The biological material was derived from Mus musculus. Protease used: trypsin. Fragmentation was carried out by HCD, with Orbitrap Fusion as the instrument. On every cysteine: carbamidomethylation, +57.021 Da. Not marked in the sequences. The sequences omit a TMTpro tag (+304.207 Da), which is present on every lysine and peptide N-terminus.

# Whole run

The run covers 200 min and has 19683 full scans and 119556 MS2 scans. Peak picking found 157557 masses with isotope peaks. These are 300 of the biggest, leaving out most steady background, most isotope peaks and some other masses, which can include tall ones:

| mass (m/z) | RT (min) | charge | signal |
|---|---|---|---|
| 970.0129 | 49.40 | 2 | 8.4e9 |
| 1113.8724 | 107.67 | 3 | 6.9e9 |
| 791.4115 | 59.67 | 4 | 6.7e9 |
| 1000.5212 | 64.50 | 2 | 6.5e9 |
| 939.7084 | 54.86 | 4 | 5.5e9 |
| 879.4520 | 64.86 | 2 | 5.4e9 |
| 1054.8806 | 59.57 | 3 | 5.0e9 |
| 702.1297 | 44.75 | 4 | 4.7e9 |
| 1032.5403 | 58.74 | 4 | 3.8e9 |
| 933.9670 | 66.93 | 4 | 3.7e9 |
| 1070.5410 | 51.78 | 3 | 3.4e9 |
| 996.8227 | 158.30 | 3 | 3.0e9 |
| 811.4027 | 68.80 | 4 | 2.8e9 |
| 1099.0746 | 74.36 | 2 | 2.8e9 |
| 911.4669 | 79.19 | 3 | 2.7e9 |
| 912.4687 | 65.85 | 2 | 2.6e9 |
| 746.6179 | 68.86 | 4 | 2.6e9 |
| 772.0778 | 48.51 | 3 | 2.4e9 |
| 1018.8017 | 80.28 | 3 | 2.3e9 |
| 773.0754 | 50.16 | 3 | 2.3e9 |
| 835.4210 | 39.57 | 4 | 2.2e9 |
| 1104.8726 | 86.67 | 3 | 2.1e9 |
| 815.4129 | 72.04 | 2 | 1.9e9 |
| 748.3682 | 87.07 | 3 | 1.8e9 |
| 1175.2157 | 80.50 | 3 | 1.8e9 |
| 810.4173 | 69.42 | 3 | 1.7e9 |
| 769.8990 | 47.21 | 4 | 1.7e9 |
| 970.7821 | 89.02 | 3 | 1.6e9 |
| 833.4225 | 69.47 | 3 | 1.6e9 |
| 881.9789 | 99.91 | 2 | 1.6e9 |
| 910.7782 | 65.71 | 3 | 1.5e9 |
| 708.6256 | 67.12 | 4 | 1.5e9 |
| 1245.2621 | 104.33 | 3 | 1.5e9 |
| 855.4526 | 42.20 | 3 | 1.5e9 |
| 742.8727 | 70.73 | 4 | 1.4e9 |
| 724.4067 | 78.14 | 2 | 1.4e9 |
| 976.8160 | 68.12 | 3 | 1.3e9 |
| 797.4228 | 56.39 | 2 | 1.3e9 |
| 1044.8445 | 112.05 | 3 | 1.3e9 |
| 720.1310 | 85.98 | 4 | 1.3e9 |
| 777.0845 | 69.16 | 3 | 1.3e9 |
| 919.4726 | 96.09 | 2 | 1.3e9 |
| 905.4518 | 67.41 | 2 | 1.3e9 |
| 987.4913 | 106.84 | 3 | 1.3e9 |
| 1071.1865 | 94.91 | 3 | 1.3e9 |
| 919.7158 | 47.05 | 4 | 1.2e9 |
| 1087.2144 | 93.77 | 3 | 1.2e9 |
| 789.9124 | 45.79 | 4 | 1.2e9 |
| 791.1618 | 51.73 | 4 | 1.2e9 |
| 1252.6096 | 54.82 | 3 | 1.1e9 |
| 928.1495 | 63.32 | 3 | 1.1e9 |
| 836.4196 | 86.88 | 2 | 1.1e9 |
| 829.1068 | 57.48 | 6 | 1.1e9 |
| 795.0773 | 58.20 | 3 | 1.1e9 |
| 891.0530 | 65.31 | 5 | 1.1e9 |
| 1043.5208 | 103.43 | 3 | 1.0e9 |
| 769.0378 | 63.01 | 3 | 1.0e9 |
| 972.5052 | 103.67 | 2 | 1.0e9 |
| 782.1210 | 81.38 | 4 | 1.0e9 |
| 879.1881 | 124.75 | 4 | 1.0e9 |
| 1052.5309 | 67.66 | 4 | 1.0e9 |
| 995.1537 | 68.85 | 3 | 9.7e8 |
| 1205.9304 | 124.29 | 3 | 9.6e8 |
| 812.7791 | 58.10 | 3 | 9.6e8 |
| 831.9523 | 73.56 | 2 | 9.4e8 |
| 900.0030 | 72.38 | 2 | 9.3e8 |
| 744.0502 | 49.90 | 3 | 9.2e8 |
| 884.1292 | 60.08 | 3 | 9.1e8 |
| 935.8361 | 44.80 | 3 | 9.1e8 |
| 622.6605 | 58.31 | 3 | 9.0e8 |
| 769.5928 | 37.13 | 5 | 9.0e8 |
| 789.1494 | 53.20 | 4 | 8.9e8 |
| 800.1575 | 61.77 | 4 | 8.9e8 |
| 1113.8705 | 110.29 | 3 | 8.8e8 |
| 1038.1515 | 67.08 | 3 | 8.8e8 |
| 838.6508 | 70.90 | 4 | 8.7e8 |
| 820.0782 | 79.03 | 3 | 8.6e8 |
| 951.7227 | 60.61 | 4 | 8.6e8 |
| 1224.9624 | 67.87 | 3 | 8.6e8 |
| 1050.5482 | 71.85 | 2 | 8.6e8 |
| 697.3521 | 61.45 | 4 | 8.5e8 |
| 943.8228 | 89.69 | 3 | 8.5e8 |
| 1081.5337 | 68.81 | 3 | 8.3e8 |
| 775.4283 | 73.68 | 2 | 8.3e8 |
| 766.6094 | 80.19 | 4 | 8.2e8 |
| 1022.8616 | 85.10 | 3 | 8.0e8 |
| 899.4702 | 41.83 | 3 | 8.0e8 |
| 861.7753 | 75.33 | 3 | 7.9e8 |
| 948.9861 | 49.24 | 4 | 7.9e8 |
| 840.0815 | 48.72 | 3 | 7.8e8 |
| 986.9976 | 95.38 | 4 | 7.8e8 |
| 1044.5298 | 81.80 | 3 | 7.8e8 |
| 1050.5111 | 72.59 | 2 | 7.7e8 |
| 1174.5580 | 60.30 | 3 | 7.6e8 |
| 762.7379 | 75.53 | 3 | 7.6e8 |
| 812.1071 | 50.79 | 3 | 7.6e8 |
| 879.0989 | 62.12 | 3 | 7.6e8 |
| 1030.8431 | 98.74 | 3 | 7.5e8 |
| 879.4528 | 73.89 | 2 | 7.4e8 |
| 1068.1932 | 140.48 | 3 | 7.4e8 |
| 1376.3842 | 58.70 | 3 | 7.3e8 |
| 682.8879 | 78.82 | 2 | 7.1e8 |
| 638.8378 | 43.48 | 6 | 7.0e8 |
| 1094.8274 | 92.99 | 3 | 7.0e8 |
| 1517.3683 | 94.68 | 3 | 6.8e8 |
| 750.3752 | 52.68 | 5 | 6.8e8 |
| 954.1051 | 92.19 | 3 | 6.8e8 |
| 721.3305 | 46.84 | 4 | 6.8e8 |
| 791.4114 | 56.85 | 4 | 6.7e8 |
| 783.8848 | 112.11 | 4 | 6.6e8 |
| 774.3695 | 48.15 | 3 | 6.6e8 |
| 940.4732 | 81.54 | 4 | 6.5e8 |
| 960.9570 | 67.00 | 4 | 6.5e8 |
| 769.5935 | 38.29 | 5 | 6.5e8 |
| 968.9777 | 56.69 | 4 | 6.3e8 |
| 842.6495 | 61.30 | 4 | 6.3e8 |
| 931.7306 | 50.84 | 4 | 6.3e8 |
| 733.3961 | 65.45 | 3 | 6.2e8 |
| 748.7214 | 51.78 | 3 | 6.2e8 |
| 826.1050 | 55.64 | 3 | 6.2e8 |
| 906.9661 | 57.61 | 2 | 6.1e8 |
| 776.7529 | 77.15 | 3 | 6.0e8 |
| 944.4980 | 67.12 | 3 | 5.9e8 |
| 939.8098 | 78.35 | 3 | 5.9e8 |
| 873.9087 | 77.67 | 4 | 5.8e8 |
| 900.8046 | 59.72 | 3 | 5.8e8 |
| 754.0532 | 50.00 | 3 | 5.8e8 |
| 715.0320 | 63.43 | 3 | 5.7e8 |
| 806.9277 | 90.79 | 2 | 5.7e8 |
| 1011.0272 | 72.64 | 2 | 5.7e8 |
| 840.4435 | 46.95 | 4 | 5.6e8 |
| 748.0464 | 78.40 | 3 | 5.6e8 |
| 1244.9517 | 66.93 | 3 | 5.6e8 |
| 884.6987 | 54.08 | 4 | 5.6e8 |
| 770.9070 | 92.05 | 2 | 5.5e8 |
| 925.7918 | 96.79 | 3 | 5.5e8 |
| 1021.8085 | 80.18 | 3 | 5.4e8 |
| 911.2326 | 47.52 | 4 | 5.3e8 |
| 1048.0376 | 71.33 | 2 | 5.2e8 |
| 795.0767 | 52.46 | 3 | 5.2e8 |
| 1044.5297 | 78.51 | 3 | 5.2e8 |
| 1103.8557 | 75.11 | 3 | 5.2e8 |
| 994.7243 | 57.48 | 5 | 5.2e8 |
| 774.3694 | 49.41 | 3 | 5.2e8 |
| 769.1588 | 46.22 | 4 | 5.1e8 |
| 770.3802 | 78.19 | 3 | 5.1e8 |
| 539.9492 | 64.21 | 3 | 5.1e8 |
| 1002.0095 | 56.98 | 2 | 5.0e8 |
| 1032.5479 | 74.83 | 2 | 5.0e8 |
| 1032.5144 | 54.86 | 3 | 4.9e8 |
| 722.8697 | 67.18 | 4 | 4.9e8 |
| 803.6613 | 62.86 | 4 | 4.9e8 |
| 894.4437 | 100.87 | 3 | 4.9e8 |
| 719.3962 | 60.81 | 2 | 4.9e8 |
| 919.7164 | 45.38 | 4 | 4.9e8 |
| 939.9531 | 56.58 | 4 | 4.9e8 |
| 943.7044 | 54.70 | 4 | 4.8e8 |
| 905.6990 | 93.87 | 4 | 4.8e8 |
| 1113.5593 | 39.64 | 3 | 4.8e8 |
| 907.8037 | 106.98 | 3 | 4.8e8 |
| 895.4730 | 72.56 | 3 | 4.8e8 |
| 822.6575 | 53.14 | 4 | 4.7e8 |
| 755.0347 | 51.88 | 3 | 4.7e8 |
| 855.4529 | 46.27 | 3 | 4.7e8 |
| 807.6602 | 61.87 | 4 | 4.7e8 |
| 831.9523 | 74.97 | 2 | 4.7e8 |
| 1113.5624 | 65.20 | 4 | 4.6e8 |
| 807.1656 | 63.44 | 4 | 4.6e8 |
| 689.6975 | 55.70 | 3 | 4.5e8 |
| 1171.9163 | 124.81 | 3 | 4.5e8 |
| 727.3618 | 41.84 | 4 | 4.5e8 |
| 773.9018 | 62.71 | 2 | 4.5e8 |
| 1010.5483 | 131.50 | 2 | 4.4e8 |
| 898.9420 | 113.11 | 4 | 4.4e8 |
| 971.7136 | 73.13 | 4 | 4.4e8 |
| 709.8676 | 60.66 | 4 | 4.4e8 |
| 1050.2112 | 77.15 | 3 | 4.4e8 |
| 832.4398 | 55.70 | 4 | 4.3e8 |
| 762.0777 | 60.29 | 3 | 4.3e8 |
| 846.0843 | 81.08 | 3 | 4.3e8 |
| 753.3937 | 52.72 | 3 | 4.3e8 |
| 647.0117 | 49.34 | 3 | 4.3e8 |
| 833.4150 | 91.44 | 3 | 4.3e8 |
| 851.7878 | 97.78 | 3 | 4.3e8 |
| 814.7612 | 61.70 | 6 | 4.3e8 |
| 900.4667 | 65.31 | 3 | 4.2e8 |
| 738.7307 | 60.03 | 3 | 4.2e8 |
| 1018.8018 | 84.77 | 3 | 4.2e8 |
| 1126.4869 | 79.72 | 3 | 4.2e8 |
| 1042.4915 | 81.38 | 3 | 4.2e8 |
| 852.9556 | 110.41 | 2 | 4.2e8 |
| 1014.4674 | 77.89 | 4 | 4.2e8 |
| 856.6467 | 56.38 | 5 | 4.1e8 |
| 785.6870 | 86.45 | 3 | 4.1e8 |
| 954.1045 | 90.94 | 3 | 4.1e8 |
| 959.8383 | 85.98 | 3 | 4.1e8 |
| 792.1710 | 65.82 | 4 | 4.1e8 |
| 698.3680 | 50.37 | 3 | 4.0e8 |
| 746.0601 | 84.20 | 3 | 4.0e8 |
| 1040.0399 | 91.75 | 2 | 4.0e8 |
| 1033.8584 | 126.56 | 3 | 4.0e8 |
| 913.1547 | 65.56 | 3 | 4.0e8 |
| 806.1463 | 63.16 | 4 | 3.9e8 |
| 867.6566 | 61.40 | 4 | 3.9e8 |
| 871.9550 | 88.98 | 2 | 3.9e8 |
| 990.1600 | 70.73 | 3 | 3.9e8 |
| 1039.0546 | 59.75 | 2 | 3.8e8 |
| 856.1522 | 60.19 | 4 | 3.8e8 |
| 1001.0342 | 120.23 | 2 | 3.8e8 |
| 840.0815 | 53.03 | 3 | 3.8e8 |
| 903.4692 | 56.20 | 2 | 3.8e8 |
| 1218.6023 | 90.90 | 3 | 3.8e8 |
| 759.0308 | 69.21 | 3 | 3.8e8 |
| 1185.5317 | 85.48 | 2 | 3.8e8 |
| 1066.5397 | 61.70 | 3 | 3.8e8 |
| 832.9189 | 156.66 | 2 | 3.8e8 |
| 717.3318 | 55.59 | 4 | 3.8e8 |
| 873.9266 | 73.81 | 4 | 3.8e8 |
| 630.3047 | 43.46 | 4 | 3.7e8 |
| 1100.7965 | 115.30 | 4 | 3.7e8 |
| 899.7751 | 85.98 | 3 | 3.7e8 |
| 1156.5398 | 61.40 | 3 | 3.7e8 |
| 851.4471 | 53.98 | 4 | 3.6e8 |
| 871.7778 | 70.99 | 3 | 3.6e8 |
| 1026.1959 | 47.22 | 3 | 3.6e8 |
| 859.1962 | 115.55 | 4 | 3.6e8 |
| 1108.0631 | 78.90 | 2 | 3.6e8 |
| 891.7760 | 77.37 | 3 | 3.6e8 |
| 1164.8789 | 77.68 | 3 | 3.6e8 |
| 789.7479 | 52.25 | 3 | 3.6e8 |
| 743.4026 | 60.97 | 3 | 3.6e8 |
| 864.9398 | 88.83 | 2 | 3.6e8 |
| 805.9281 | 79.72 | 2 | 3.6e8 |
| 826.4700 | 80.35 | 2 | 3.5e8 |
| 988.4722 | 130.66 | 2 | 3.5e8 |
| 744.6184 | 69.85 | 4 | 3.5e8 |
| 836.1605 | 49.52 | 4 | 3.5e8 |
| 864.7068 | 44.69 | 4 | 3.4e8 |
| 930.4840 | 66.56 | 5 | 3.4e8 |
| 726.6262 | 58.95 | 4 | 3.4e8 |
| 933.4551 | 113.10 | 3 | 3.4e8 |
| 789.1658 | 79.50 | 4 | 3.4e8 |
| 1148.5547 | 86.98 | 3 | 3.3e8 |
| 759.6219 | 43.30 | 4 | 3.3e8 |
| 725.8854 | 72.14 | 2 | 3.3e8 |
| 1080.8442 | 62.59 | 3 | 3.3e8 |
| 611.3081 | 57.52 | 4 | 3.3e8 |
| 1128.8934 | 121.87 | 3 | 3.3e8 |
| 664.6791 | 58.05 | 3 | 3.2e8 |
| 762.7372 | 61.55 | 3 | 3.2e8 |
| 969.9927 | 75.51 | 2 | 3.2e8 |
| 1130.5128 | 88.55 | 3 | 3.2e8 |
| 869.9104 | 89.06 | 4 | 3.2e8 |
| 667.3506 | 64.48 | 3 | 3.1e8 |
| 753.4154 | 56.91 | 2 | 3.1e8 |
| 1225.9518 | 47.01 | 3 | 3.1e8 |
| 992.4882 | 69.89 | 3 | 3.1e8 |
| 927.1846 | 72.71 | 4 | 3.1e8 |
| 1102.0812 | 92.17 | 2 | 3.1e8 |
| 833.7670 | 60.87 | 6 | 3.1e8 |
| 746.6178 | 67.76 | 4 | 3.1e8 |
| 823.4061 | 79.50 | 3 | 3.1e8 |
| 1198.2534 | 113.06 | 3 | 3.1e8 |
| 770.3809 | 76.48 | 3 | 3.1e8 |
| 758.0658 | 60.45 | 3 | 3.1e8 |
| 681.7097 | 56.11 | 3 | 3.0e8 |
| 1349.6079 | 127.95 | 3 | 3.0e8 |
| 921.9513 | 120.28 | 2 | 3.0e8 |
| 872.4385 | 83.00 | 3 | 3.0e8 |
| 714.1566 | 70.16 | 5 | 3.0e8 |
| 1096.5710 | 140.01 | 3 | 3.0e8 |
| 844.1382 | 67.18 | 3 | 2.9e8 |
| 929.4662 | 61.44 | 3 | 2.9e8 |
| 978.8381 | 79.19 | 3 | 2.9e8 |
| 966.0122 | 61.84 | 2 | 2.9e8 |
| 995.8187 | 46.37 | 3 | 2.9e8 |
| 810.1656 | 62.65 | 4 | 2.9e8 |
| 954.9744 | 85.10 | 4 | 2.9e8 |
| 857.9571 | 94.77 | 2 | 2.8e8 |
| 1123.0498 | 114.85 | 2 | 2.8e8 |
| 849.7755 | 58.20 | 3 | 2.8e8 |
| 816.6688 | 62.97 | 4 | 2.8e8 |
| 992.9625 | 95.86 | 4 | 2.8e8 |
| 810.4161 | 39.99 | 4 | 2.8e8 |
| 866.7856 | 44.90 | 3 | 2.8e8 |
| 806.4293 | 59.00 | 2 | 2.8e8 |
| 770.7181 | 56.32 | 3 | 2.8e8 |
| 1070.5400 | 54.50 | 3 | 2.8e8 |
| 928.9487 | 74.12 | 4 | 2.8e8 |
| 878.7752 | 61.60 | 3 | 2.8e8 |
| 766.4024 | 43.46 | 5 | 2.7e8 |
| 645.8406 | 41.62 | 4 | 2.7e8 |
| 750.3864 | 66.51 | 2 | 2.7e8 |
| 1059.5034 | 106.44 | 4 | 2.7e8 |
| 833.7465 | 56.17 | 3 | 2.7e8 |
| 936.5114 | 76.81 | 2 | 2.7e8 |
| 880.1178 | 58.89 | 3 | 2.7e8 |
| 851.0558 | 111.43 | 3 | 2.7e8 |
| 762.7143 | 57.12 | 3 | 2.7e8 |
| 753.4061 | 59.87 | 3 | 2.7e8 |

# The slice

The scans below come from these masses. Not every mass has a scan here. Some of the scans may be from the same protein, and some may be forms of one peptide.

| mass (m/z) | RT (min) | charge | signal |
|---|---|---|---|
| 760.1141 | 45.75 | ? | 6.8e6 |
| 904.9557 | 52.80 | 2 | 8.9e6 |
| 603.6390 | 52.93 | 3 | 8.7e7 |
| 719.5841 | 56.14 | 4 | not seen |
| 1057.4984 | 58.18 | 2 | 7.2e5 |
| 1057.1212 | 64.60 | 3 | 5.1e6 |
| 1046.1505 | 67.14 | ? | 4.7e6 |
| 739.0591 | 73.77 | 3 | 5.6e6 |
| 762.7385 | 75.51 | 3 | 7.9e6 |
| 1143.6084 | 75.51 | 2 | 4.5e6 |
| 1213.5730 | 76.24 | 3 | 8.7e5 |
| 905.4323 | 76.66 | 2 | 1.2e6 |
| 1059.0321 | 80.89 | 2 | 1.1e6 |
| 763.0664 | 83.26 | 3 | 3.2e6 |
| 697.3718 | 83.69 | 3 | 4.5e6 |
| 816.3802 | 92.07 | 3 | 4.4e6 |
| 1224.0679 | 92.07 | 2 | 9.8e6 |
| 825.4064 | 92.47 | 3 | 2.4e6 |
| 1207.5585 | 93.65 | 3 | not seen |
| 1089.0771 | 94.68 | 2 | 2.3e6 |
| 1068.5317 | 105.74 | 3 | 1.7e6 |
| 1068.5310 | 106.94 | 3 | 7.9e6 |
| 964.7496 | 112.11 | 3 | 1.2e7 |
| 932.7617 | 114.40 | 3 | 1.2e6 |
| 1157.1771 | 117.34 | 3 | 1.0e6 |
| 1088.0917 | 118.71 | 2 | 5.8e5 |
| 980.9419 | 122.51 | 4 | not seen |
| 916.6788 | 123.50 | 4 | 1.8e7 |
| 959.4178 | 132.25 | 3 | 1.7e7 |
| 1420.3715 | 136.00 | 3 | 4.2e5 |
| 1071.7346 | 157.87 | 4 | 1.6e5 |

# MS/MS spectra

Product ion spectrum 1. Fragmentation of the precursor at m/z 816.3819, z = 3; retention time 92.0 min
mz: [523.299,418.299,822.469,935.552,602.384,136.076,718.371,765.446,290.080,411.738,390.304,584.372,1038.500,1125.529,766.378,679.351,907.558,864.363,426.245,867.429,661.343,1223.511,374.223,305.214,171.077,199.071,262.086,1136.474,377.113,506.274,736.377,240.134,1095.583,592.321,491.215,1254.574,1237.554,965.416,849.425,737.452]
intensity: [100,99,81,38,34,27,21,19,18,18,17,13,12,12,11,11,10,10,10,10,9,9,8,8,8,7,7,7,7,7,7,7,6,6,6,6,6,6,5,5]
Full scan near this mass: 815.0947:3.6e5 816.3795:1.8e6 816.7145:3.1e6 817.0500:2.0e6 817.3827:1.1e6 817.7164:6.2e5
Putative IDs: {"LPSYGLCESGNTSSS(ph)PPGPR": "95%"}
Protein: Calcium-binding and coiled-coil domain-containing protein 1 (Calcoco1, Q8CGU1)
Fragment assignments: 136.076 (Imm-Y) | 262.086 (internal CE-CO) | 290.080 (internal CE) | 305.214 (cleaved tag) | 377.113 (internal CES) | 390.304 (a1) | 418.299 (b1) | 426.245 (y4) | 506.274 (y5-NH3) | 523.299 (y5) | 584.372 (b3-H2O) | 592.321 (y6-H3PO4) | 602.384 (b3) | 679.351 (y7-H3PO4) | 737.452 (a4) | 765.446 (b4) | 766.378 (y8-H3PO4) | 822.469 (b5) | 864.363 (y8) | 867.429 (y9-H3PO4) | 907.558 (a6) | 935.552 (b6) | 965.416 (y9) | 1038.500 (y11-H3PO4) | 1095.583 (b7) | 1125.529 (y12-H3PO4) | 1136.474 (y11) | 1223.511 (y12) | 1254.574 (y13-H3PO4)

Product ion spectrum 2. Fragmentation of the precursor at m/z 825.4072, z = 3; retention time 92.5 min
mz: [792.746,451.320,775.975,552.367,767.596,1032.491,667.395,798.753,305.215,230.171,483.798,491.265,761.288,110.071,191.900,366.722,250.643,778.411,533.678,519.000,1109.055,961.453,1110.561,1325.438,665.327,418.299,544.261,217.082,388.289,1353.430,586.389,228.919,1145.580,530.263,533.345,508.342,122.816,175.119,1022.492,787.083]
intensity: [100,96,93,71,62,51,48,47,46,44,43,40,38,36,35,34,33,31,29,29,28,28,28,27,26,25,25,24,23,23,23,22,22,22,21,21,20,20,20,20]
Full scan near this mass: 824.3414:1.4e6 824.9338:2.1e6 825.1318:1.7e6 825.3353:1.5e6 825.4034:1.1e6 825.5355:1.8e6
Putative IDs: {"TRTS(ph)QEELLAEMVQGQNR": "60%", "TRT(ph)SQEELLAEMVQGQNR": "20%", "T(ph)RTSQEELLAEMVQGQNR": "10%"}
Protein: Zinc finger CCCH domain-containing protein 14 (Zc3h14, Q8BJ05)
Fragment assignments for the leading candidate: 175.119 (y1) | 305.215 (cleaved tag) | 366.722 (b4-H3PO4 2+) | 544.261 (b6 2+) | 665.327 (b8 2+) | 792.746 (parent-H3PO4 3+) | 961.453 (y8) | 1032.491 (y9) | 1145.580 (y10)

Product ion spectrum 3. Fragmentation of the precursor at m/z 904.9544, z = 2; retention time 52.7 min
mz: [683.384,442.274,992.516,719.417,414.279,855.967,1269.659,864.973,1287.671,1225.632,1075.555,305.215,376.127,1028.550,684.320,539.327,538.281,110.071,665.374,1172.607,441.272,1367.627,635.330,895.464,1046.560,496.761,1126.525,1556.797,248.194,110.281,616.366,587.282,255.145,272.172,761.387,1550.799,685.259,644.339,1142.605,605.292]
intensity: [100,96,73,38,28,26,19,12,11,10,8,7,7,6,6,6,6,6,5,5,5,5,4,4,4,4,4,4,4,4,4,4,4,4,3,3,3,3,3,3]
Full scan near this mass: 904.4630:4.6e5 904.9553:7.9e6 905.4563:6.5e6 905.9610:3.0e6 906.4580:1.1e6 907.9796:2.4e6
Putative IDs: {"HPPT(ph)PPDPSGGLPR": "99%"}
Protein: Gamma-aminobutyric acid type B receptor subunit 1 (Gabbr1, Q9WV18)
Fragment assignments: 110.071 (Imm-H) | 255.145 (y2-NH3) | 272.172 (y2) | 305.215 (cleaved tag) | 376.127 (internal PPT(ph)) | 414.279 (a1) | 442.274 (b1) | 496.761 (y10 2+) | 538.281 (y11-H3PO4 2+) | 539.327 (b2) | 635.330 (b10-H3PO4 2+) | 665.374 (y7-H2O) | 683.384 (y7) | 684.320 (b10 2+) | 685.259 (internal PPT(ph)PPD) | 719.417 (b4-H3PO4) | 855.967 (parent-H3PO4 2+) | 895.464 (y9) | 992.516 (y10) | 1028.550 (b7-H3PO4) | 1075.555 (y11-H3PO4) | 1126.525 (b7) | 1172.607 (y12-H3PO4) | 1269.659 (b10-H3PO4) | 1367.627 (b10)

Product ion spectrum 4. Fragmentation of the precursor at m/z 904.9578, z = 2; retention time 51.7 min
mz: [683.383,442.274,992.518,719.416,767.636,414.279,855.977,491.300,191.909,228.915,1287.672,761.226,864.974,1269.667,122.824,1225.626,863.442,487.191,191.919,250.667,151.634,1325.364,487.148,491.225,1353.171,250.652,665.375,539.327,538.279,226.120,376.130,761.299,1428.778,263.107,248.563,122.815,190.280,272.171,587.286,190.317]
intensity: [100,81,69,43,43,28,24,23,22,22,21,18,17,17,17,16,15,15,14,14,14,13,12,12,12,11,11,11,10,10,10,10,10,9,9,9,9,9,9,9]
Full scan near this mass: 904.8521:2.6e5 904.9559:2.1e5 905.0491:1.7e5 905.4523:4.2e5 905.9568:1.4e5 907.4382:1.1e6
The same precursor as scan 3. Recurring here: that scan's b1, b2, y2, y7 and y10.
Putative IDs: {"HPPT(ph)PPDPSGGLPR": "99%"}
Protein: Gamma-aminobutyric acid type B receptor subunit 1 (Gabbr1, Q9WV18)
Fragment assignments: 272.171 (y2) | 376.130 (internal PPT(ph)) | 414.279 (a1) | 442.274 (b1) | 538.279 (y11-H3PO4 2+) | 539.327 (b2) | 665.375 (y7-H2O) | 683.383 (y7) | 719.416 (b4-H3PO4) | 992.518 (y10) | 1269.667 (b10-H3PO4)

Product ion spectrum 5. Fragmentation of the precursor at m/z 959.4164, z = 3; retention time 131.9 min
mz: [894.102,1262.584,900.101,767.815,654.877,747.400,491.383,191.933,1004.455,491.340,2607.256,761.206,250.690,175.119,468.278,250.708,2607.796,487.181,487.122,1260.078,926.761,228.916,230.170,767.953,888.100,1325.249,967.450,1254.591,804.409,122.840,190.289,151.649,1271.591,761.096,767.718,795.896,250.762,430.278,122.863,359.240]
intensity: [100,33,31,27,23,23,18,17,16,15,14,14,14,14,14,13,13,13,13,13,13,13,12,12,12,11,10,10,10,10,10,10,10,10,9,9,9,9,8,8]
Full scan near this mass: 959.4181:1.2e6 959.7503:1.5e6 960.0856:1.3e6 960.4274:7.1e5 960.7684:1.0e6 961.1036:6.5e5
Putative IDs: {"YYEEDS(ph)DS(ph)DKEWMAALR": "98%"}
Protein: E3 ubiquitin-protein ligase Praja-1 (Pja1, O55176)
Fragment assignments: 175.119 (y1) | 359.240 (y3) | 430.278 (y4) | 468.278 (b1) | 654.877 (y8 2+) | 747.400 (y6) | 795.896 (y10 2+) | 804.409 (y11-H3PO4 2+) | 926.761 (parent-H3PO4 3+) | 1004.455 (b5)

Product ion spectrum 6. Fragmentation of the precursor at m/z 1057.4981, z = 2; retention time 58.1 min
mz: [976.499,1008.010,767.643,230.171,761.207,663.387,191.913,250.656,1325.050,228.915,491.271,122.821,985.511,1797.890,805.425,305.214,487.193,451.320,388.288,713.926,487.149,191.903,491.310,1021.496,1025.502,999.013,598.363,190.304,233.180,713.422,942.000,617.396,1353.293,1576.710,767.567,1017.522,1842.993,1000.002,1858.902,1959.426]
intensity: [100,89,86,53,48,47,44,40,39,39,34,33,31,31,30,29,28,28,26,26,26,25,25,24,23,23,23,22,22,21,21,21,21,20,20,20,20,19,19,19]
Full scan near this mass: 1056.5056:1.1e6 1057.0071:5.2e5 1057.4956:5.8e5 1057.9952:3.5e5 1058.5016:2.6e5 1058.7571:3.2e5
Putative IDs: {"GEWQSEAQDT(ph)M(ox)K": "85%"}
Protein: Gamma-aminobutyric acid type B receptor subunit 1 (Gabbr1, Q9WV18)
Fragment assignments: 305.214 (cleaved tag) | 451.320 (y1) | 491.271 (b2) | 598.363 (y2) | 805.425 (b4) | 1021.496 (b6) | 1025.502 (parent-CH4SO 2+)

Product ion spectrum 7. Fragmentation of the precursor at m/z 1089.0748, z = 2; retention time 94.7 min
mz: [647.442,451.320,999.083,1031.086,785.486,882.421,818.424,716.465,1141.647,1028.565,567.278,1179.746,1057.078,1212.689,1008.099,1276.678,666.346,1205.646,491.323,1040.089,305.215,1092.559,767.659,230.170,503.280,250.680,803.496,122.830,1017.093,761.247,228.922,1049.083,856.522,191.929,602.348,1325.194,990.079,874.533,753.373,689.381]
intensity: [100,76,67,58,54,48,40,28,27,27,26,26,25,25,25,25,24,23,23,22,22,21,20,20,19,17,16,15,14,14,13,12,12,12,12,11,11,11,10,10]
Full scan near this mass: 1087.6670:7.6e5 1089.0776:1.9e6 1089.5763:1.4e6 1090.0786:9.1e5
Putative IDs: {"M(ox)DVSEPLIASS(ph)PVK": "98%"}
Protein: FERM domain-containing protein 3 (Frmd3, Q8BHD4)
Fragment assignments: 305.215 (cleaved tag) | 451.320 (y1) | 503.280 (b2-CH4SO) | 567.278 (b2) | 602.348 (b3-CH4SO) | 647.442 (y3) | 666.346 (b3) | 689.381 (b4-CH4SO) | 716.465 (y4-H3PO4) | 753.373 (b4) | 803.496 (y5-H3PO4) | 818.424 (b5-CH4SO) | 874.533 (y6-H3PO4) | 882.421 (b5) | 1028.565 (b7-CH4SO) | 1040.089 (parent-H3PO4 2+) | 1057.078 (parent-CH4SO 2+) | 1092.559 (b7) | 1141.647 (b8-CH4SO) | 1205.646 (b8) | 1212.689 (b9-CH4SO) | 1276.678 (b9)

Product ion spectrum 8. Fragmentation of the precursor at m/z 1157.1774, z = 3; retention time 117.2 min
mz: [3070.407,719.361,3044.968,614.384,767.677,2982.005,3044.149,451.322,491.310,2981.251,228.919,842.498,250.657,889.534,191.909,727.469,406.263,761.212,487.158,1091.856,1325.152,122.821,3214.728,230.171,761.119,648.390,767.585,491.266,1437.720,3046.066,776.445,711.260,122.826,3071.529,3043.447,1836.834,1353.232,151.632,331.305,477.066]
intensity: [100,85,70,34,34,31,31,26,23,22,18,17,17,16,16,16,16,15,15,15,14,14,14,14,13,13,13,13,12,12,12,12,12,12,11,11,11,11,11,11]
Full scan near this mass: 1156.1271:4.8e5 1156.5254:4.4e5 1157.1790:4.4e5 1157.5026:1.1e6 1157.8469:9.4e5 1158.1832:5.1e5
Putative IDs: {"TLEQLS(ph)S(ph)FSSDEEDPGSCGHDIYK": "20%", "TLEQLS(ph)SFS(ph)SDEEDPGSCGHDIYK": "20%", "TLEQLS(ph)SFSS(ph)DEEDPGSCGHDIYK": "20%", "TLEQLSS(ph)FSS(ph)DEEDPGSCGHDIYK": "15%"}
Protein: Glutamine and serine-rich protein 1 (Qser1, A0A338P6K9), if the peptide is right
Fragment assignments for the leading candidate: 406.263 (b1) | 451.322 (y1) | 614.384 (y2) | 648.390 (b3) | 719.361 (y10 2+) | 727.469 (y3) | 776.445 (b4) | 842.498 (y4) | 889.534 (b5) | 1437.720 (y10)

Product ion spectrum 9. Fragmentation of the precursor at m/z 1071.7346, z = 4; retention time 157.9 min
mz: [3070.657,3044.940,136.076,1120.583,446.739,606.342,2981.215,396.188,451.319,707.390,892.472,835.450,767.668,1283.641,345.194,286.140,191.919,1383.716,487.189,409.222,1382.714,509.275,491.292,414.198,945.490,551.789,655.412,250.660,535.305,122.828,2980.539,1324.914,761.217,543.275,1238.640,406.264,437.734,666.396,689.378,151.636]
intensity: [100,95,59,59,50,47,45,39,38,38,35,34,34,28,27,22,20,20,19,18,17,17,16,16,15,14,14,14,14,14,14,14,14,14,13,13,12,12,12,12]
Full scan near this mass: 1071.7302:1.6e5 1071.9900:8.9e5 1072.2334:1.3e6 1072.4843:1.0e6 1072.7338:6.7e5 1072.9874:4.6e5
Putative IDs: unassigned

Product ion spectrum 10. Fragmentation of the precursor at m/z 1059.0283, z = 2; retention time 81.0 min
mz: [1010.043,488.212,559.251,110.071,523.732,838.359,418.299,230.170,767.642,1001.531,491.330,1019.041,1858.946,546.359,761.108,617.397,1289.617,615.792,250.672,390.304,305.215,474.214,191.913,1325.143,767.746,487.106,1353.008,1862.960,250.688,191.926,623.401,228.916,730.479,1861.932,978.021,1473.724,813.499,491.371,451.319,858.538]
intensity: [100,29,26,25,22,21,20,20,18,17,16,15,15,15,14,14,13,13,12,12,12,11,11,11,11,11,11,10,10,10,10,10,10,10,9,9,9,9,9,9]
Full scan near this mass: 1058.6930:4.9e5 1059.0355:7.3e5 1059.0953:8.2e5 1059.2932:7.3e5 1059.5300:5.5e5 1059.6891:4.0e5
Putative IDs: {"LQALQS(ph)QASLESSSQR": "20%", "LQALQSQASLESSS(ph)QR": "20%", "LQALQSQASLES(ph)SSQR": "15%", "LQALQSQAS(ph)LESSSQR": "15%"}
Protein: Glutamine and serine-rich protein 1 (Qser1, A0A338P6K9), if the peptide is right
Fragment assignments for the leading candidate: 305.215 (cleaved tag) | 390.304 (a1) | 418.299 (b1) | 546.359 (b2) | 617.397 (b3) | 730.479 (b4) | 858.538 (b5) | 1010.043 (parent-H3PO4 2+) | 1289.617 (y12-H3PO4) | 1473.724 (y14-H3PO4)

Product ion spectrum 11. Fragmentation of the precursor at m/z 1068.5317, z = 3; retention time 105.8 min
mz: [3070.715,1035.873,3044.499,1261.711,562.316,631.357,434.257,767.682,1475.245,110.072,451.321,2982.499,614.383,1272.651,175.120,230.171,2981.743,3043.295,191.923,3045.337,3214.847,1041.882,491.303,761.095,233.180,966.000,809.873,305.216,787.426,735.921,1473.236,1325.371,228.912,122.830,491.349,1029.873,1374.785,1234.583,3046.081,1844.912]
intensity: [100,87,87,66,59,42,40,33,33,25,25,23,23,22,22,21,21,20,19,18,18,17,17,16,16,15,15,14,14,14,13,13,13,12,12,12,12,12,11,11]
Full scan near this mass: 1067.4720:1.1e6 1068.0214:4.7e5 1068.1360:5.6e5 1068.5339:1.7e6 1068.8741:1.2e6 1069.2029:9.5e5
Putative IDs: {"EQPQSSSGES(ph)WELLPGKEELER": "60%", "EQPQS(ph)SSGESWELLPGKEELER": "10%", "EQPQSS(ph)SGESWELLPGKEELER": "10%", "EQPQSSS(ph)GESWELLPGKEELER": "5%"}
Protein: E3 ubiquitin-protein ligase Praja-1 (Pja1, O55176)
Fragment assignments for the leading candidate: 175.120 (y1) | 305.216 (cleaved tag) | 434.257 (b1) | 562.316 (b2) | 631.357 (y8 2+) | 735.921 (y10-NH3 2+) | 787.426 (b4) | 1035.873 (parent-H3PO4 3+) | 1234.583 (b9) | 1261.711 (y8) | 1272.651 (y20-H3PO4 2+) | 1374.785 (y9) | 1844.912 (b14-H3PO4)

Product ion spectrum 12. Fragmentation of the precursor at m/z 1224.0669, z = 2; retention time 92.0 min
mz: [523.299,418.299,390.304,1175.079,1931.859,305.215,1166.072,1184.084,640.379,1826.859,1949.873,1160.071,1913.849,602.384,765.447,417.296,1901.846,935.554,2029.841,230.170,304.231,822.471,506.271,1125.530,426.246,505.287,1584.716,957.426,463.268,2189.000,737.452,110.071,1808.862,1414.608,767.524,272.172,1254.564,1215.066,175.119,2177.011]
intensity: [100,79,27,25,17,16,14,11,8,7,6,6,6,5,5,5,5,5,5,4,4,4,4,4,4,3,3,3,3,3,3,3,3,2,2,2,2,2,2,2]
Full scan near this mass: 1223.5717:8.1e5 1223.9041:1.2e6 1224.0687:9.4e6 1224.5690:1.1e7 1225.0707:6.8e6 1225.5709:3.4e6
The same neutral mass as scan 1, at another charge and at about the same time. The peaks in common include scan 1's b1, b3, b4, b5, b6, y4 and y5.
Putative IDs: {"LPSYGLCESGNTSSS(ph)PPGPR": "85%", "LPSYGLCESGNTS(ph)SSPPGPR": "5%"}
Protein: Calcium-binding and coiled-coil domain-containing protein 1 (Calcoco1, Q8CGU1)
Fragment assignments for the leading candidate: 175.119 (y1) | 272.172 (y2) | 305.215 (cleaved tag) | 390.304 (a1) | 418.299 (b1) | 426.246 (y4) | 506.271 (y5-NH3) | 523.299 (y5) | 602.384 (b3) | 737.452 (a4) | 765.447 (b4) | 822.471 (b5) | 935.554 (b6) | 1125.530 (y12-H3PO4) | 1175.079 (parent-H3PO4 2+) | 1215.066 (parent-H2O 2+) | 1254.564 (y13-H3PO4) | 1414.608 (y14-H3PO4) | 1584.716 (y16-H3PO4) | 1826.859 (b15-H3PO4) | 1931.859 (y19-H3PO4) | 2029.841 (y19)

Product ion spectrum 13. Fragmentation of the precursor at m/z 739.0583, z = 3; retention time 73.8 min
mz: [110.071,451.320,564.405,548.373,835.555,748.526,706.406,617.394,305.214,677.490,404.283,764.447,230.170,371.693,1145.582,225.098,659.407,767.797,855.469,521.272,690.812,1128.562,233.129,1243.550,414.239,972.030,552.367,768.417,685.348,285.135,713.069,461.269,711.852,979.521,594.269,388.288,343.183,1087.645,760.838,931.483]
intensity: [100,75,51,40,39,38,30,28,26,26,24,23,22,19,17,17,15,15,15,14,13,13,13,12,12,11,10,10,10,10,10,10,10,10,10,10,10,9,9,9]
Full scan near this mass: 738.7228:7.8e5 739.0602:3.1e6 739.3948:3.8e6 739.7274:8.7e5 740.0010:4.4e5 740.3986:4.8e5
Putative IDs: {"S(ph)SLNENVDHSALLK": "50%", "SS(ph)LNENVDHSALLK": "45%"}
Protein: Neurabin-2 (Ppp1r9b, Q6R891)
Fragment assignments for the leading candidate: 110.071 (Imm-H) | 225.098 (internal HS) | 305.214 (cleaved tag) | 451.320 (y1) | 461.269 (b2-H3PO4) | 564.405 (y2) | 677.490 (y3) | 690.812 (b9 2+) | 706.406 (parent-H3PO4 3+) | 748.526 (y4) | 760.838 (b11-H2O 2+) | 835.555 (y5) | 931.483 (b6-H3PO4) | 1087.645 (y7) | 1145.582 (b8-H3PO4) | 1243.550 (b8)

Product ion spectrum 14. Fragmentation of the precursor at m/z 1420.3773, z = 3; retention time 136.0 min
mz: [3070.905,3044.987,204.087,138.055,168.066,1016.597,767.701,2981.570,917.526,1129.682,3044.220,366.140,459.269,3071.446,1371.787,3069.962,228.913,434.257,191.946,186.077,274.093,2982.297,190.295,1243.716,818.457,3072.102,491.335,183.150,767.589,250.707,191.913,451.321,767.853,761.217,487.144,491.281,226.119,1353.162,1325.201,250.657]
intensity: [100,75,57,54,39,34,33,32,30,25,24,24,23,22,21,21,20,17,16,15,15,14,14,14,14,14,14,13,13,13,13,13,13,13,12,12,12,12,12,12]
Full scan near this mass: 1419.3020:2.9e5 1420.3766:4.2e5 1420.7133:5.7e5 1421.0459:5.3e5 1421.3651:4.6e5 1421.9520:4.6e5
Putative IDs: {"EPSSLVVINQPAPIAPQFSGPGEASSSDS(ph)EAEDEK at M+1": "20%", "EPSSLVVINQPAPIAPQFSGPGEASSS(ph)DSEAEDEK at M+1": "10%", "EPSSLVVINQPAPIAPQFSGPGEASS(ph)SDSEAEDEK at M+1": "10%", "EPSSLVVINQPAPIAPQFSGPGEAS(ph)SSDSEAEDEK at M+1": "10%"}
Protein: Calcium-binding and coiled-coil domain-containing protein 1 (Calcoco1, Q8CGU1), if the peptide is right
Fragment assignments for the leading candidate: 434.257 (b1) | 451.321 (y1) | 818.457 (b5) | 917.526 (b6) | 1016.597 (b7) | 1129.682 (b8) | 1243.716 (b9) | 1371.787 (b10)

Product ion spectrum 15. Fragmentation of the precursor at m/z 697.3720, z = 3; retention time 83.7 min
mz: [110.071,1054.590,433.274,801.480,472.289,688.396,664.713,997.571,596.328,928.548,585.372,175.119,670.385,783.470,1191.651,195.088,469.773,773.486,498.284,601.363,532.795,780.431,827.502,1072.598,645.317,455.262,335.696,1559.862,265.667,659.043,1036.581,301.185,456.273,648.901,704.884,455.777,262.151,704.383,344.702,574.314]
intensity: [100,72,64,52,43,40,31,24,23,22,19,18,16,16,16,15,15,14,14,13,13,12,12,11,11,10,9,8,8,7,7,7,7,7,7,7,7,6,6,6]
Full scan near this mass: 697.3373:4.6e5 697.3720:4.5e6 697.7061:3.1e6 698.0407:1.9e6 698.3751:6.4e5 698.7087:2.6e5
Putative IDs: {"QPASLHGS(ph)TELLPLSR": "98%"}
Protein: Rab GTPase-binding effector protein 2 (Rabep2, Q91WG2)
Fragment assignments: 110.071 (Imm-H) | 175.119 (y1) | 195.088 (internal HG) | 262.151 (y2) | 433.274 (b1) | 455.262 (y4-NH3) | 469.773 (b6 2+) | 472.289 (y4) | 498.284 (b7 2+) | 532.795 (b8-H3PO4 2+) | 585.372 (y5) | 596.328 (y11-H3PO4 2+) | 601.363 (b3) | 645.317 (y11 2+) | 664.713 (parent-H3PO4 3+) | 670.385 (b4-H2O) | 688.396 (b4) | 704.383 (b11-H3PO4 2+) | 704.884 (b11-H3PO4 2+ M+1) | 773.486 (a5) | 780.431 (y15-H3PO4 2+) | 783.470 (b5-H2O) | 801.480 (b5) | 827.502 (y7) | 928.548 (y8) | 997.571 (y9-H3PO4) | 1054.590 (y10-H3PO4) | 1191.651 (y11-H3PO4) | 1559.862 (y15-H3PO4)

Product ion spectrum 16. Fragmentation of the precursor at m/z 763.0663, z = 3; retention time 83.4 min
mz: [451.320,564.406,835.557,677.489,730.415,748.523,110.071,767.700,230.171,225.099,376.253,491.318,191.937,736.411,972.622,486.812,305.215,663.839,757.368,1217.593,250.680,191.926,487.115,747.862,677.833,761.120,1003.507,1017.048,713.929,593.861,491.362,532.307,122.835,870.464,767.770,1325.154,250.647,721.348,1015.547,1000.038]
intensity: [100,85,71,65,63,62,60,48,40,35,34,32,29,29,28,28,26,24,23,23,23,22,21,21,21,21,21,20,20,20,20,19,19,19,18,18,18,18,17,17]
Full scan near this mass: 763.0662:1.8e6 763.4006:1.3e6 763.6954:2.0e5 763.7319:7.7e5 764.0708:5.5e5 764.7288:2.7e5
Putative IDs: {"AS(ph)SLNEN(deam)VDHSALLK": "75%", "AS(ph)SLN(deam)ENVDHSALLK": "10%"}
Protein: Neurabin-2 (Ppp1r9b, Q6R891)
Fragment assignments for the leading candidate: 110.071 (Imm-H) | 225.099 (internal HS) | 305.215 (cleaved tag) | 376.253 (b1) | 451.320 (y1) | 486.812 (y6 2+) | 532.307 (b3-H3PO4) | 564.406 (y2) | 593.861 (y8 2+) | 677.489 (y3) | 677.833 (b10-H3PO4 2+) | 721.348 (b11-H3PO4 2+) | 748.523 (y4) | 835.557 (y5) | 972.622 (y6) | 1003.507 (b7-H3PO4) | 1217.593 (b9-H3PO4)

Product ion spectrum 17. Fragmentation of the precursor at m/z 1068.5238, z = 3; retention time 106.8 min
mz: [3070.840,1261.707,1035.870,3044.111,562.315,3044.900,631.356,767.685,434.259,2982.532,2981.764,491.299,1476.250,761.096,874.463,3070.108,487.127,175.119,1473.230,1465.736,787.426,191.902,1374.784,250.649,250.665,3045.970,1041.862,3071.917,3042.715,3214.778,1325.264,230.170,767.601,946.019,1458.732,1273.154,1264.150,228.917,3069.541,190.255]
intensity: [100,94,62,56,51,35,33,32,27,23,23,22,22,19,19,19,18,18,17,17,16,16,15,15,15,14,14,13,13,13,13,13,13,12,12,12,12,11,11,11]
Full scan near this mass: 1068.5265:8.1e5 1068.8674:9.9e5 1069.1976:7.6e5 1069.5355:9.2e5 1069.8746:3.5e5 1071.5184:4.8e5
Putative IDs: {"EQPQSSS(ph)GESWELLPGKEELER": "30%", "EQPQSS(ph)SGESWELLPGKEELER": "30%", "EQPQSSSGES(ph)WELLPGKEELER": "25%"}
Protein: E3 ubiquitin-protein ligase Praja-1 (Pja1, O55176)
Fragment assignments for the leading candidate: 175.119 (y1) | 434.259 (b1) | 562.315 (b2) | 631.356 (y8 2+) | 787.426 (b4) | 874.463 (b5) | 1035.870 (parent-H3PO4 3+) | 1261.707 (y8) | 1374.784 (y9)

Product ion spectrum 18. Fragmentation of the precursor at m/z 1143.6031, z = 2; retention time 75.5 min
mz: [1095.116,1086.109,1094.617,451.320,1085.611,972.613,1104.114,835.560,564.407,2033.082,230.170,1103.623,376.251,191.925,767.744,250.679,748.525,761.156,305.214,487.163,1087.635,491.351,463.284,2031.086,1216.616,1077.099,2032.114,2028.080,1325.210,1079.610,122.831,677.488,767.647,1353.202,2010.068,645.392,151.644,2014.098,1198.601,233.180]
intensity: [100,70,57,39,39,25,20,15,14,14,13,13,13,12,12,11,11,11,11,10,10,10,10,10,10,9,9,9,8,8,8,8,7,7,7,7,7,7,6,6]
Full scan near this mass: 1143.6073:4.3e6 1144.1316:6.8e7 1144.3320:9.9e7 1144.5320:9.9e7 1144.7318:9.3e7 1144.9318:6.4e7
Putative IDs: {"ASS(ph)LNENVDHSALLK": "95%"}
Protein: Neurabin-2 (Ppp1r9b, Q6R891)
Fragment assignments: 305.214 (cleaved tag) | 376.251 (b1) | 451.320 (y1) | 463.284 (b2) | 564.407 (y2) | 645.392 (b4-H3PO4) | 677.488 (y3) | 748.525 (y4) | 835.560 (y5) | 972.613 (y6) | 1087.635 (y7) | 1094.617 (parent-H3PO4 2+) | 1095.116 (parent-H3PO4 2+ M+1) | 1216.616 (b9-H3PO4)

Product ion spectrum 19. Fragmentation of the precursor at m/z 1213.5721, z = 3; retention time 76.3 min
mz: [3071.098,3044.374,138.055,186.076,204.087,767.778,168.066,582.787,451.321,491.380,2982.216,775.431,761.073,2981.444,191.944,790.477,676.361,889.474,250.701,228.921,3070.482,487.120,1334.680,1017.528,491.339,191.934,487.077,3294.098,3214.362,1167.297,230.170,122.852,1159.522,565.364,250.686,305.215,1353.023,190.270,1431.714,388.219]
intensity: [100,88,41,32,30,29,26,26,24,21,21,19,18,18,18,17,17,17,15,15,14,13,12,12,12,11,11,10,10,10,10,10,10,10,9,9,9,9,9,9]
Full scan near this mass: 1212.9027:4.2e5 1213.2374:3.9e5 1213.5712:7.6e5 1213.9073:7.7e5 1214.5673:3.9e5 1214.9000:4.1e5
Putative IDs: {"NADAVNQM(ox)AVCPGIAADSPSSTSDS(ph)PQNK at M+2": "70%", "NADAVNQM(ox)AVCPGIAADSPSSTS(ph)DSPQNK at M+2": "10%", "NADAVNQM(ox)AVCPGIAADS(ph)PSSTSDSPQNK at M+2": "5%"}
Protein: Multiple PDZ domain protein (Mpdz, Q8VBX6)
Fragment assignments for the leading candidate: 305.215 (cleaved tag) | 451.321 (y1) | 565.364 (y2) | 676.361 (b4) | 775.431 (b5) | 790.477 (y4) | 889.474 (b6) | 1017.528 (b7) | 1159.522 (y7) | 1334.680 (b10)

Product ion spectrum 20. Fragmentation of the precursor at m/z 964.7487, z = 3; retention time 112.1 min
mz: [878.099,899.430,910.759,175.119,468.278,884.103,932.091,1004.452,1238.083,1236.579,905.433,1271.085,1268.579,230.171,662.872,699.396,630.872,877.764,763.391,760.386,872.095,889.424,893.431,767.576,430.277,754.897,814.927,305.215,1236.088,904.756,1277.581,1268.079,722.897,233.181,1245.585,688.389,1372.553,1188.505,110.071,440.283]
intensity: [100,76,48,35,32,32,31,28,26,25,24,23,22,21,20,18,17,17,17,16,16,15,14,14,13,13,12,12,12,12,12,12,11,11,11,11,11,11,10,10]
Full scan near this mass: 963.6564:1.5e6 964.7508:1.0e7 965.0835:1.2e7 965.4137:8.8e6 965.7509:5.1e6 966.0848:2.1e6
Relative to scan 5, this peptide measures about 16.00 Da heavier. Shared peaks include that scan's b1, b5, y1 and y4. Shifted by that mass, divided by the ion's charge: that scan's y6 to 763.391, y8 2+ to 662.872.
Putative IDs: {"YYEEDS(ph)DS(ph)DKEWM(ox)AALR": "99%"}
Protein: E3 ubiquitin-protein ligase Praja-1 (Pja1, O55176)
Fragment assignments: 175.119 (y1) | 305.215 (cleaved tag) | 430.277 (y4) | 440.283 (a1) | 468.278 (b1) | 630.872 (y8-CH4SO 2+) | 662.872 (y8 2+) | 699.396 (y6-CH4SO) | 754.897 (y10-H3PO4 2+) | 760.386 (b3) | 763.391 (y6) | 889.424 (b4) | 932.091 (parent-H3PO4 3+) | 1004.452 (b5) | 1188.505 (b7-H3PO4)

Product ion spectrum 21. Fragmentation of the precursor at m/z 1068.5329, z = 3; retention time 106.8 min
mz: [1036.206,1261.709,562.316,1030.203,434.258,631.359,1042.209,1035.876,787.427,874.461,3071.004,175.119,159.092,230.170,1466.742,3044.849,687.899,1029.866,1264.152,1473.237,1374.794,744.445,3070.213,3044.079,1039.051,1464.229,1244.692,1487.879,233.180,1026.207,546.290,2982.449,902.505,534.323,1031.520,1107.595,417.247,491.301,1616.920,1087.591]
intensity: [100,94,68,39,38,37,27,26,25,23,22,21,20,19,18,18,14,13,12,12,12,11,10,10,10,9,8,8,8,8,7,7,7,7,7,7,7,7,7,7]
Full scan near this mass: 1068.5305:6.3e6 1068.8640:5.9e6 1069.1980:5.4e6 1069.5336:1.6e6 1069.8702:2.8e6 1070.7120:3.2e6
Putative IDs: {"EQPQSSS(ph)GESWELLPGKEELER": "35%", "EQPQSS(ph)SGESWELLPGKEELER": "35%", "EQPQSSSGES(ph)WELLPGKEELER": "25%"}
Protein: E3 ubiquitin-protein ligase Praja-1 (Pja1, O55176)
Fragment assignments for the leading candidate: 159.092 (Imm-W) | 175.119 (y1) | 417.247 (y3) | 434.258 (b1) | 534.323 (a2) | 546.290 (y4) | 562.316 (b2) | 631.359 (y8 2+) | 687.899 (y9 2+) | 744.445 (y10 2+) | 787.427 (b4) | 874.461 (b5) | 1035.876 (parent-H3PO4 3+) | 1244.692 (y8-NH3) | 1261.709 (y8) | 1374.794 (y9) | 1487.879 (y10) | 1616.920 (y11)

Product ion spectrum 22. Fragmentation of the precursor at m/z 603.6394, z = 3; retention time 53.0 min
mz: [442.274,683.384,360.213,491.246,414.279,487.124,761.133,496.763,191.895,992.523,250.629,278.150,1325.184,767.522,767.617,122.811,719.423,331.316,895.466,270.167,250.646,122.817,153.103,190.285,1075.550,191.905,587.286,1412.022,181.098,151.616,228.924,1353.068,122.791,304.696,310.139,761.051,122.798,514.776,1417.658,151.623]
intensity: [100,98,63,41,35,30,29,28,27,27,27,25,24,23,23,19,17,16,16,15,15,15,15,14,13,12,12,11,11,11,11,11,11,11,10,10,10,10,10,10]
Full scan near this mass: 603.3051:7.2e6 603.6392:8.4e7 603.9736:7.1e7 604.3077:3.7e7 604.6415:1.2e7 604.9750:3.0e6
Same neutral mass as scan 3, in a different charge state and at about the same time. The peaks in common include that scan's b1, y7, y9, y10 and y10 2+.
Putative IDs: {"HPPT(ph)PPDPSGGLPR": "90%"}
Protein: Gamma-aminobutyric acid type B receptor subunit 1 (Gabbr1, Q9WV18)
Fragment assignments: 270.167 (b2 2+) | 310.139 (internal PPD) | 360.213 (b4-H3PO4 2+) | 414.279 (a1) | 442.274 (b1) | 496.763 (y10 2+) | 514.776 (b7-H3PO4 2+) | 683.384 (y7) | 719.423 (b4-H3PO4) | 895.466 (y9) | 992.523 (y10) | 1075.550 (y11-H3PO4)

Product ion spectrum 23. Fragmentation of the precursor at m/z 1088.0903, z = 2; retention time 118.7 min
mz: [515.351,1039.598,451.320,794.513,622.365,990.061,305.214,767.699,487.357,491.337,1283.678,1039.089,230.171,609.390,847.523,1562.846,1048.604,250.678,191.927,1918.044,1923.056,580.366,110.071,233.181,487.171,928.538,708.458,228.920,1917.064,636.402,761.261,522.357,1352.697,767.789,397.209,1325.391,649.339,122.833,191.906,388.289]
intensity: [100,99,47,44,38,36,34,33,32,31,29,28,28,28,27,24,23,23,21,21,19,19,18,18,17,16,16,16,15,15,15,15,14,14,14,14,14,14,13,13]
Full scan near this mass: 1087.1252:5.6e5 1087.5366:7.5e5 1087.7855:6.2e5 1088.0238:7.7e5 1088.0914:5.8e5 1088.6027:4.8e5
Putative IDs: {"PLPLS(ph)PEEGYVSAK": "99%"}
Protein: Multiple PDZ domain protein (Mpdz, Q8VBX6)
Fragment assignments: 305.214 (cleaved tag) | 451.320 (y1) | 487.357 (a2) | 515.351 (b2) | 522.357 (y2) | 609.390 (y3) | 708.458 (y4) | 794.513 (b5-H3PO4) | 928.538 (y6) | 1039.089 (parent-H3PO4 2+) | 1283.678 (y9) | 1352.697 (y10-H3PO4) | 1562.846 (y12-H3PO4)

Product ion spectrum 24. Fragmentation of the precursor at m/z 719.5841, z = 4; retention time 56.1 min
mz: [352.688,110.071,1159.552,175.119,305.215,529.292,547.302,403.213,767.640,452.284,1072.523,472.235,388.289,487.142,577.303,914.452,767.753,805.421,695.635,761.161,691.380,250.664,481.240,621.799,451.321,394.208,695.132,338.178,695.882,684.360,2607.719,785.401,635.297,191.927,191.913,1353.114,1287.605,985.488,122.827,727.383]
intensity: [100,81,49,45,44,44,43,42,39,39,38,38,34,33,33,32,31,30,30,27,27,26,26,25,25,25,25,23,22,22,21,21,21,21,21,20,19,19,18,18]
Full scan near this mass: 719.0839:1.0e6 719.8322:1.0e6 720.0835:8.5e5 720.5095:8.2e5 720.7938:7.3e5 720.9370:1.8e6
Putative IDs: no reliable match

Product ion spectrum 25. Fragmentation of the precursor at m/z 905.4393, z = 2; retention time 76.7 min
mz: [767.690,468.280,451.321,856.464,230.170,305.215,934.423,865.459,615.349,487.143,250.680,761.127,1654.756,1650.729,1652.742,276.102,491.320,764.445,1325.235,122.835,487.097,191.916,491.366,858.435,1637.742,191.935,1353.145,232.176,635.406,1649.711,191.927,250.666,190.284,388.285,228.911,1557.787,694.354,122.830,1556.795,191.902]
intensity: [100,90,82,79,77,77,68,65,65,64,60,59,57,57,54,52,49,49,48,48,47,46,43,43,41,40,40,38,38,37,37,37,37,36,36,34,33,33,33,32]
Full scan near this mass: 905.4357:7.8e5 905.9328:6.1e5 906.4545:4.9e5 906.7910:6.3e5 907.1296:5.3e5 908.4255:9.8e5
Putative IDs: {"YFQDEEY(ph)K": "99%"}
Protein: Synaptic vesicle glycoprotein 2B (Sv2b, Q8BG39)
Fragment assignments: 305.215 (cleaved tag) | 451.321 (y1) | 468.280 (b1) | 615.349 (b2) | 694.354 (y2) | 858.435 (b4) | 934.423 (y4-H2O)

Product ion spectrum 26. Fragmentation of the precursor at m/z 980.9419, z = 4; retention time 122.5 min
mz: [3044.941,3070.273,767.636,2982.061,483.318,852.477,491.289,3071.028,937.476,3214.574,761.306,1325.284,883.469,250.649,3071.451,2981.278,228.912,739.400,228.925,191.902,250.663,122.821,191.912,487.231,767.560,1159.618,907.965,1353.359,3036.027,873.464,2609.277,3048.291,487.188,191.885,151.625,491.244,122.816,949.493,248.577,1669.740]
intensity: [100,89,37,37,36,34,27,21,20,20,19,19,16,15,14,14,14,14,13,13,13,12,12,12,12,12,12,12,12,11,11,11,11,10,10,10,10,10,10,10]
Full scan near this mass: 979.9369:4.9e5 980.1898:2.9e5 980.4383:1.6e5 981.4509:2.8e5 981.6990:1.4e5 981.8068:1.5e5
Putative IDs: unidentified

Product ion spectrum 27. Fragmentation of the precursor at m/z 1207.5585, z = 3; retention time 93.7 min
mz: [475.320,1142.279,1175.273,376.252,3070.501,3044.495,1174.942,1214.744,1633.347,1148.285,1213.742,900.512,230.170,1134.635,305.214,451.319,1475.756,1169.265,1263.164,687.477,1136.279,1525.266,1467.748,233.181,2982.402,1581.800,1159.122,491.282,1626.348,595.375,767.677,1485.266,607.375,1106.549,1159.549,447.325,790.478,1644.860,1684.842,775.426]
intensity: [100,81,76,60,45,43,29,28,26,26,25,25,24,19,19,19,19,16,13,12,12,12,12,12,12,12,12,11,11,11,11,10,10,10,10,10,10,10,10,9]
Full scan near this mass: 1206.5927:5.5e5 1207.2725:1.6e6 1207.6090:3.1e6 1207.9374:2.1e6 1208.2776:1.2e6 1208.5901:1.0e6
Putative IDs: {"NADAVNQMAVCPGIAADSPSSTSDS(ph)PQNK": "45%", "ALQEWCRQQCEGY(ph)RDVSITNMTTSFR": "10%", "NADAVNQMAVCPGIAADSPSSTS(ph)DSPQNK": "5%"}
Protein: Multiple PDZ domain protein (Mpdz, Q8VBX6), if the peptide is right
Fragment assignments for the leading candidate: 305.214 (cleaved tag) | 451.319 (y1) | 775.426 (b5) | 790.478 (y4) | 1159.549 (y7)

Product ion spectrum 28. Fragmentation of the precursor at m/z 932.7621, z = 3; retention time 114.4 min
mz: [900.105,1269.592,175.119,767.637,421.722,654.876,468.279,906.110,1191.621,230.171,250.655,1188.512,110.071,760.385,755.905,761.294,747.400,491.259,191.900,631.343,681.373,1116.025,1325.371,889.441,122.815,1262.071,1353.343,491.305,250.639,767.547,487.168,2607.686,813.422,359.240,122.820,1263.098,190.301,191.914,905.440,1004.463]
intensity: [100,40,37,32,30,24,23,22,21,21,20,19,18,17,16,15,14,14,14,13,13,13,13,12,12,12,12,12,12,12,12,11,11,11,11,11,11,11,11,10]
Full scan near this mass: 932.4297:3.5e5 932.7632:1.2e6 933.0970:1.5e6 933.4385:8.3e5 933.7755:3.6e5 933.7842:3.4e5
Against scan 5, this peptide measures about 79.96 Da lighter. Shared peaks include that scan's b1, b5, y1, y3, y6 and y8 2+. Shifted by that mass, divided by the ion's charge: scan 5's y10 2+ to 755.905.
Putative IDs: {"YYEEDS(ph)DSDKEWMAALR": "99%"}
Protein: E3 ubiquitin-protein ligase Praja-1 (Pja1, O55176)
Fragment assignments: 175.119 (y1) | 359.240 (y3) | 468.279 (b1) | 631.343 (b2) | 654.876 (y8 2+) | 747.400 (y6) | 755.905 (y10 2+) | 760.385 (b3) | 813.422 (y11 2+) | 900.105 (parent-H3PO4 3+) | 905.440 (y13-H3PO4 2+) | 1004.463 (b5) | 1116.025 (y16-H3PO4 2+) | 1188.512 (b7-H3PO4)

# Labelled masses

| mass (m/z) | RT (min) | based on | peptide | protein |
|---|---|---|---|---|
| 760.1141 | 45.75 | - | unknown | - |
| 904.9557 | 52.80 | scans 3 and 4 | HPPT(ph)PPDPSGGLPR | Gabbr1 |
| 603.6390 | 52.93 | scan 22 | HPPT(ph)PPDPSGGLPR | Gabbr1 |
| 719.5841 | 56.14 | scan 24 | unknown | - |
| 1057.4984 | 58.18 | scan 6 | GEWQSEAQDT(ph)M(ox)K | Gabbr1 |
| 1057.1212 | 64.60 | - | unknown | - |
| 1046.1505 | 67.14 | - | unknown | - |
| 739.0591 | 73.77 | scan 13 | S(ph)SLNENVDHSALLK (site uncertain) | Ppp1r9b |
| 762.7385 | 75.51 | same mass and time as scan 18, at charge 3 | ASS(ph)LNENVDHSALLK | Ppp1r9b |
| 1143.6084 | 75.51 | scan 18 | ASS(ph)LNENVDHSALLK | Ppp1r9b |
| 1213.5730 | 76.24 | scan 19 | NADAVNQM(ox)AVCPGIAADSPSSTSDS(ph)PQNK at M+2 (site uncertain) | Mpdz |
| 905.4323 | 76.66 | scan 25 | YFQDEEY(ph)K | Sv2b |
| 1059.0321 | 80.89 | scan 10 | LQALQS(ph)QASLESSSQR (only a guess) | Qser1, if the peptide is right |
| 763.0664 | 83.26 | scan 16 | AS(ph)SLNEN(deam)VDHSALLK (uncertain) | Ppp1r9b |
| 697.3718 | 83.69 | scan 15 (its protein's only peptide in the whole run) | QPASLHGS(ph)TELLPLSR | Rabep2 (rests on one peptide) |
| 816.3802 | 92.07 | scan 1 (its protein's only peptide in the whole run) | LPSYGLCESGNTSSS(ph)PPGPR | Calcoco1 (rests on one peptide) |
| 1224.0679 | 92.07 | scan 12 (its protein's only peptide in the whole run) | LPSYGLCESGNTSSS(ph)PPGPR (site uncertain) | Calcoco1 (rests on one peptide) |
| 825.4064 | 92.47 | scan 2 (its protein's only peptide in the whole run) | TRTS(ph)QEELLAEMVQGQNR (site uncertain) | Zc3h14 (rests on one peptide) |
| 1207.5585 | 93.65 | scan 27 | NADAVNQMAVCPGIAADSPSSTSDS(ph)PQNK (only a guess) | Mpdz, if the peptide is right |
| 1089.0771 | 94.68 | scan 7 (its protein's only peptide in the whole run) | M(ox)DVSEPLIASS(ph)PVK | Frmd3 (rests on one peptide) |
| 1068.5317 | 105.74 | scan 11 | EQPQSSSGES(ph)WELLPGKEELER (site uncertain) | Pja1 |
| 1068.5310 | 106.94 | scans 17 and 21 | EQPQSSS(ph)GESWELLPGKEELER (site uncertain) | Pja1 |
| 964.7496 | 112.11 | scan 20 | YYEEDS(ph)DS(ph)DKEWM(ox)AALR | Pja1 |
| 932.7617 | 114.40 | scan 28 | YYEEDS(ph)DSDKEWMAALR | Pja1 |
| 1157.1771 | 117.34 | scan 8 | TLEQLS(ph)S(ph)FSSDEEDPGSCGHDIYK (only a guess) | Qser1, if the peptide is right |
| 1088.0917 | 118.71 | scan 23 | PLPLS(ph)PEEGYVSAK | Mpdz |
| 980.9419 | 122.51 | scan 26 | unknown | - |
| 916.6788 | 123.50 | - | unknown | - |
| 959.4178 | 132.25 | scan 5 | YYEEDS(ph)DS(ph)DKEWMAALR | Pja1 |
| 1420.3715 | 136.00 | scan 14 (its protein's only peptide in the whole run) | EPSSLVVINQPAPIAPQFSGPGEASSSDS(ph)EAEDEK at M+1 (only a guess) | Calcoco1, if the peptide is right (rests on one peptide) |
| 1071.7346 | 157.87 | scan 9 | unknown | - |

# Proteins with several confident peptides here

- Scans 3, 4, 6 and 22: 2 peptides of Gamma-aminobutyric acid type B receptor subunit 1 (Gabbr1, Q9WV18). These scans cover residues 863-874 and 926-939 of its 960 residues.
- Scans 5, 11, 17, 20, 21 and 28: 2 peptides of E3 ubiquitin-protein ligase Praja-1 (Pja1, O55176). These scans cover residues 312-328 and 335-356 of its 578 residues.
- Scans 13, 16 and 18: 2 peptides of Neurabin-2 (Ppp1r9b, Q6R891). These scans cover residues 98-112 of its 817 residues.
- Scans 19 and 23: 2 peptides of Multiple PDZ domain protein (Mpdz, Q8VBX6). These scans cover residues 779-792 and 1420-1448 of its 2055 residues. Scan 27 may belong here too.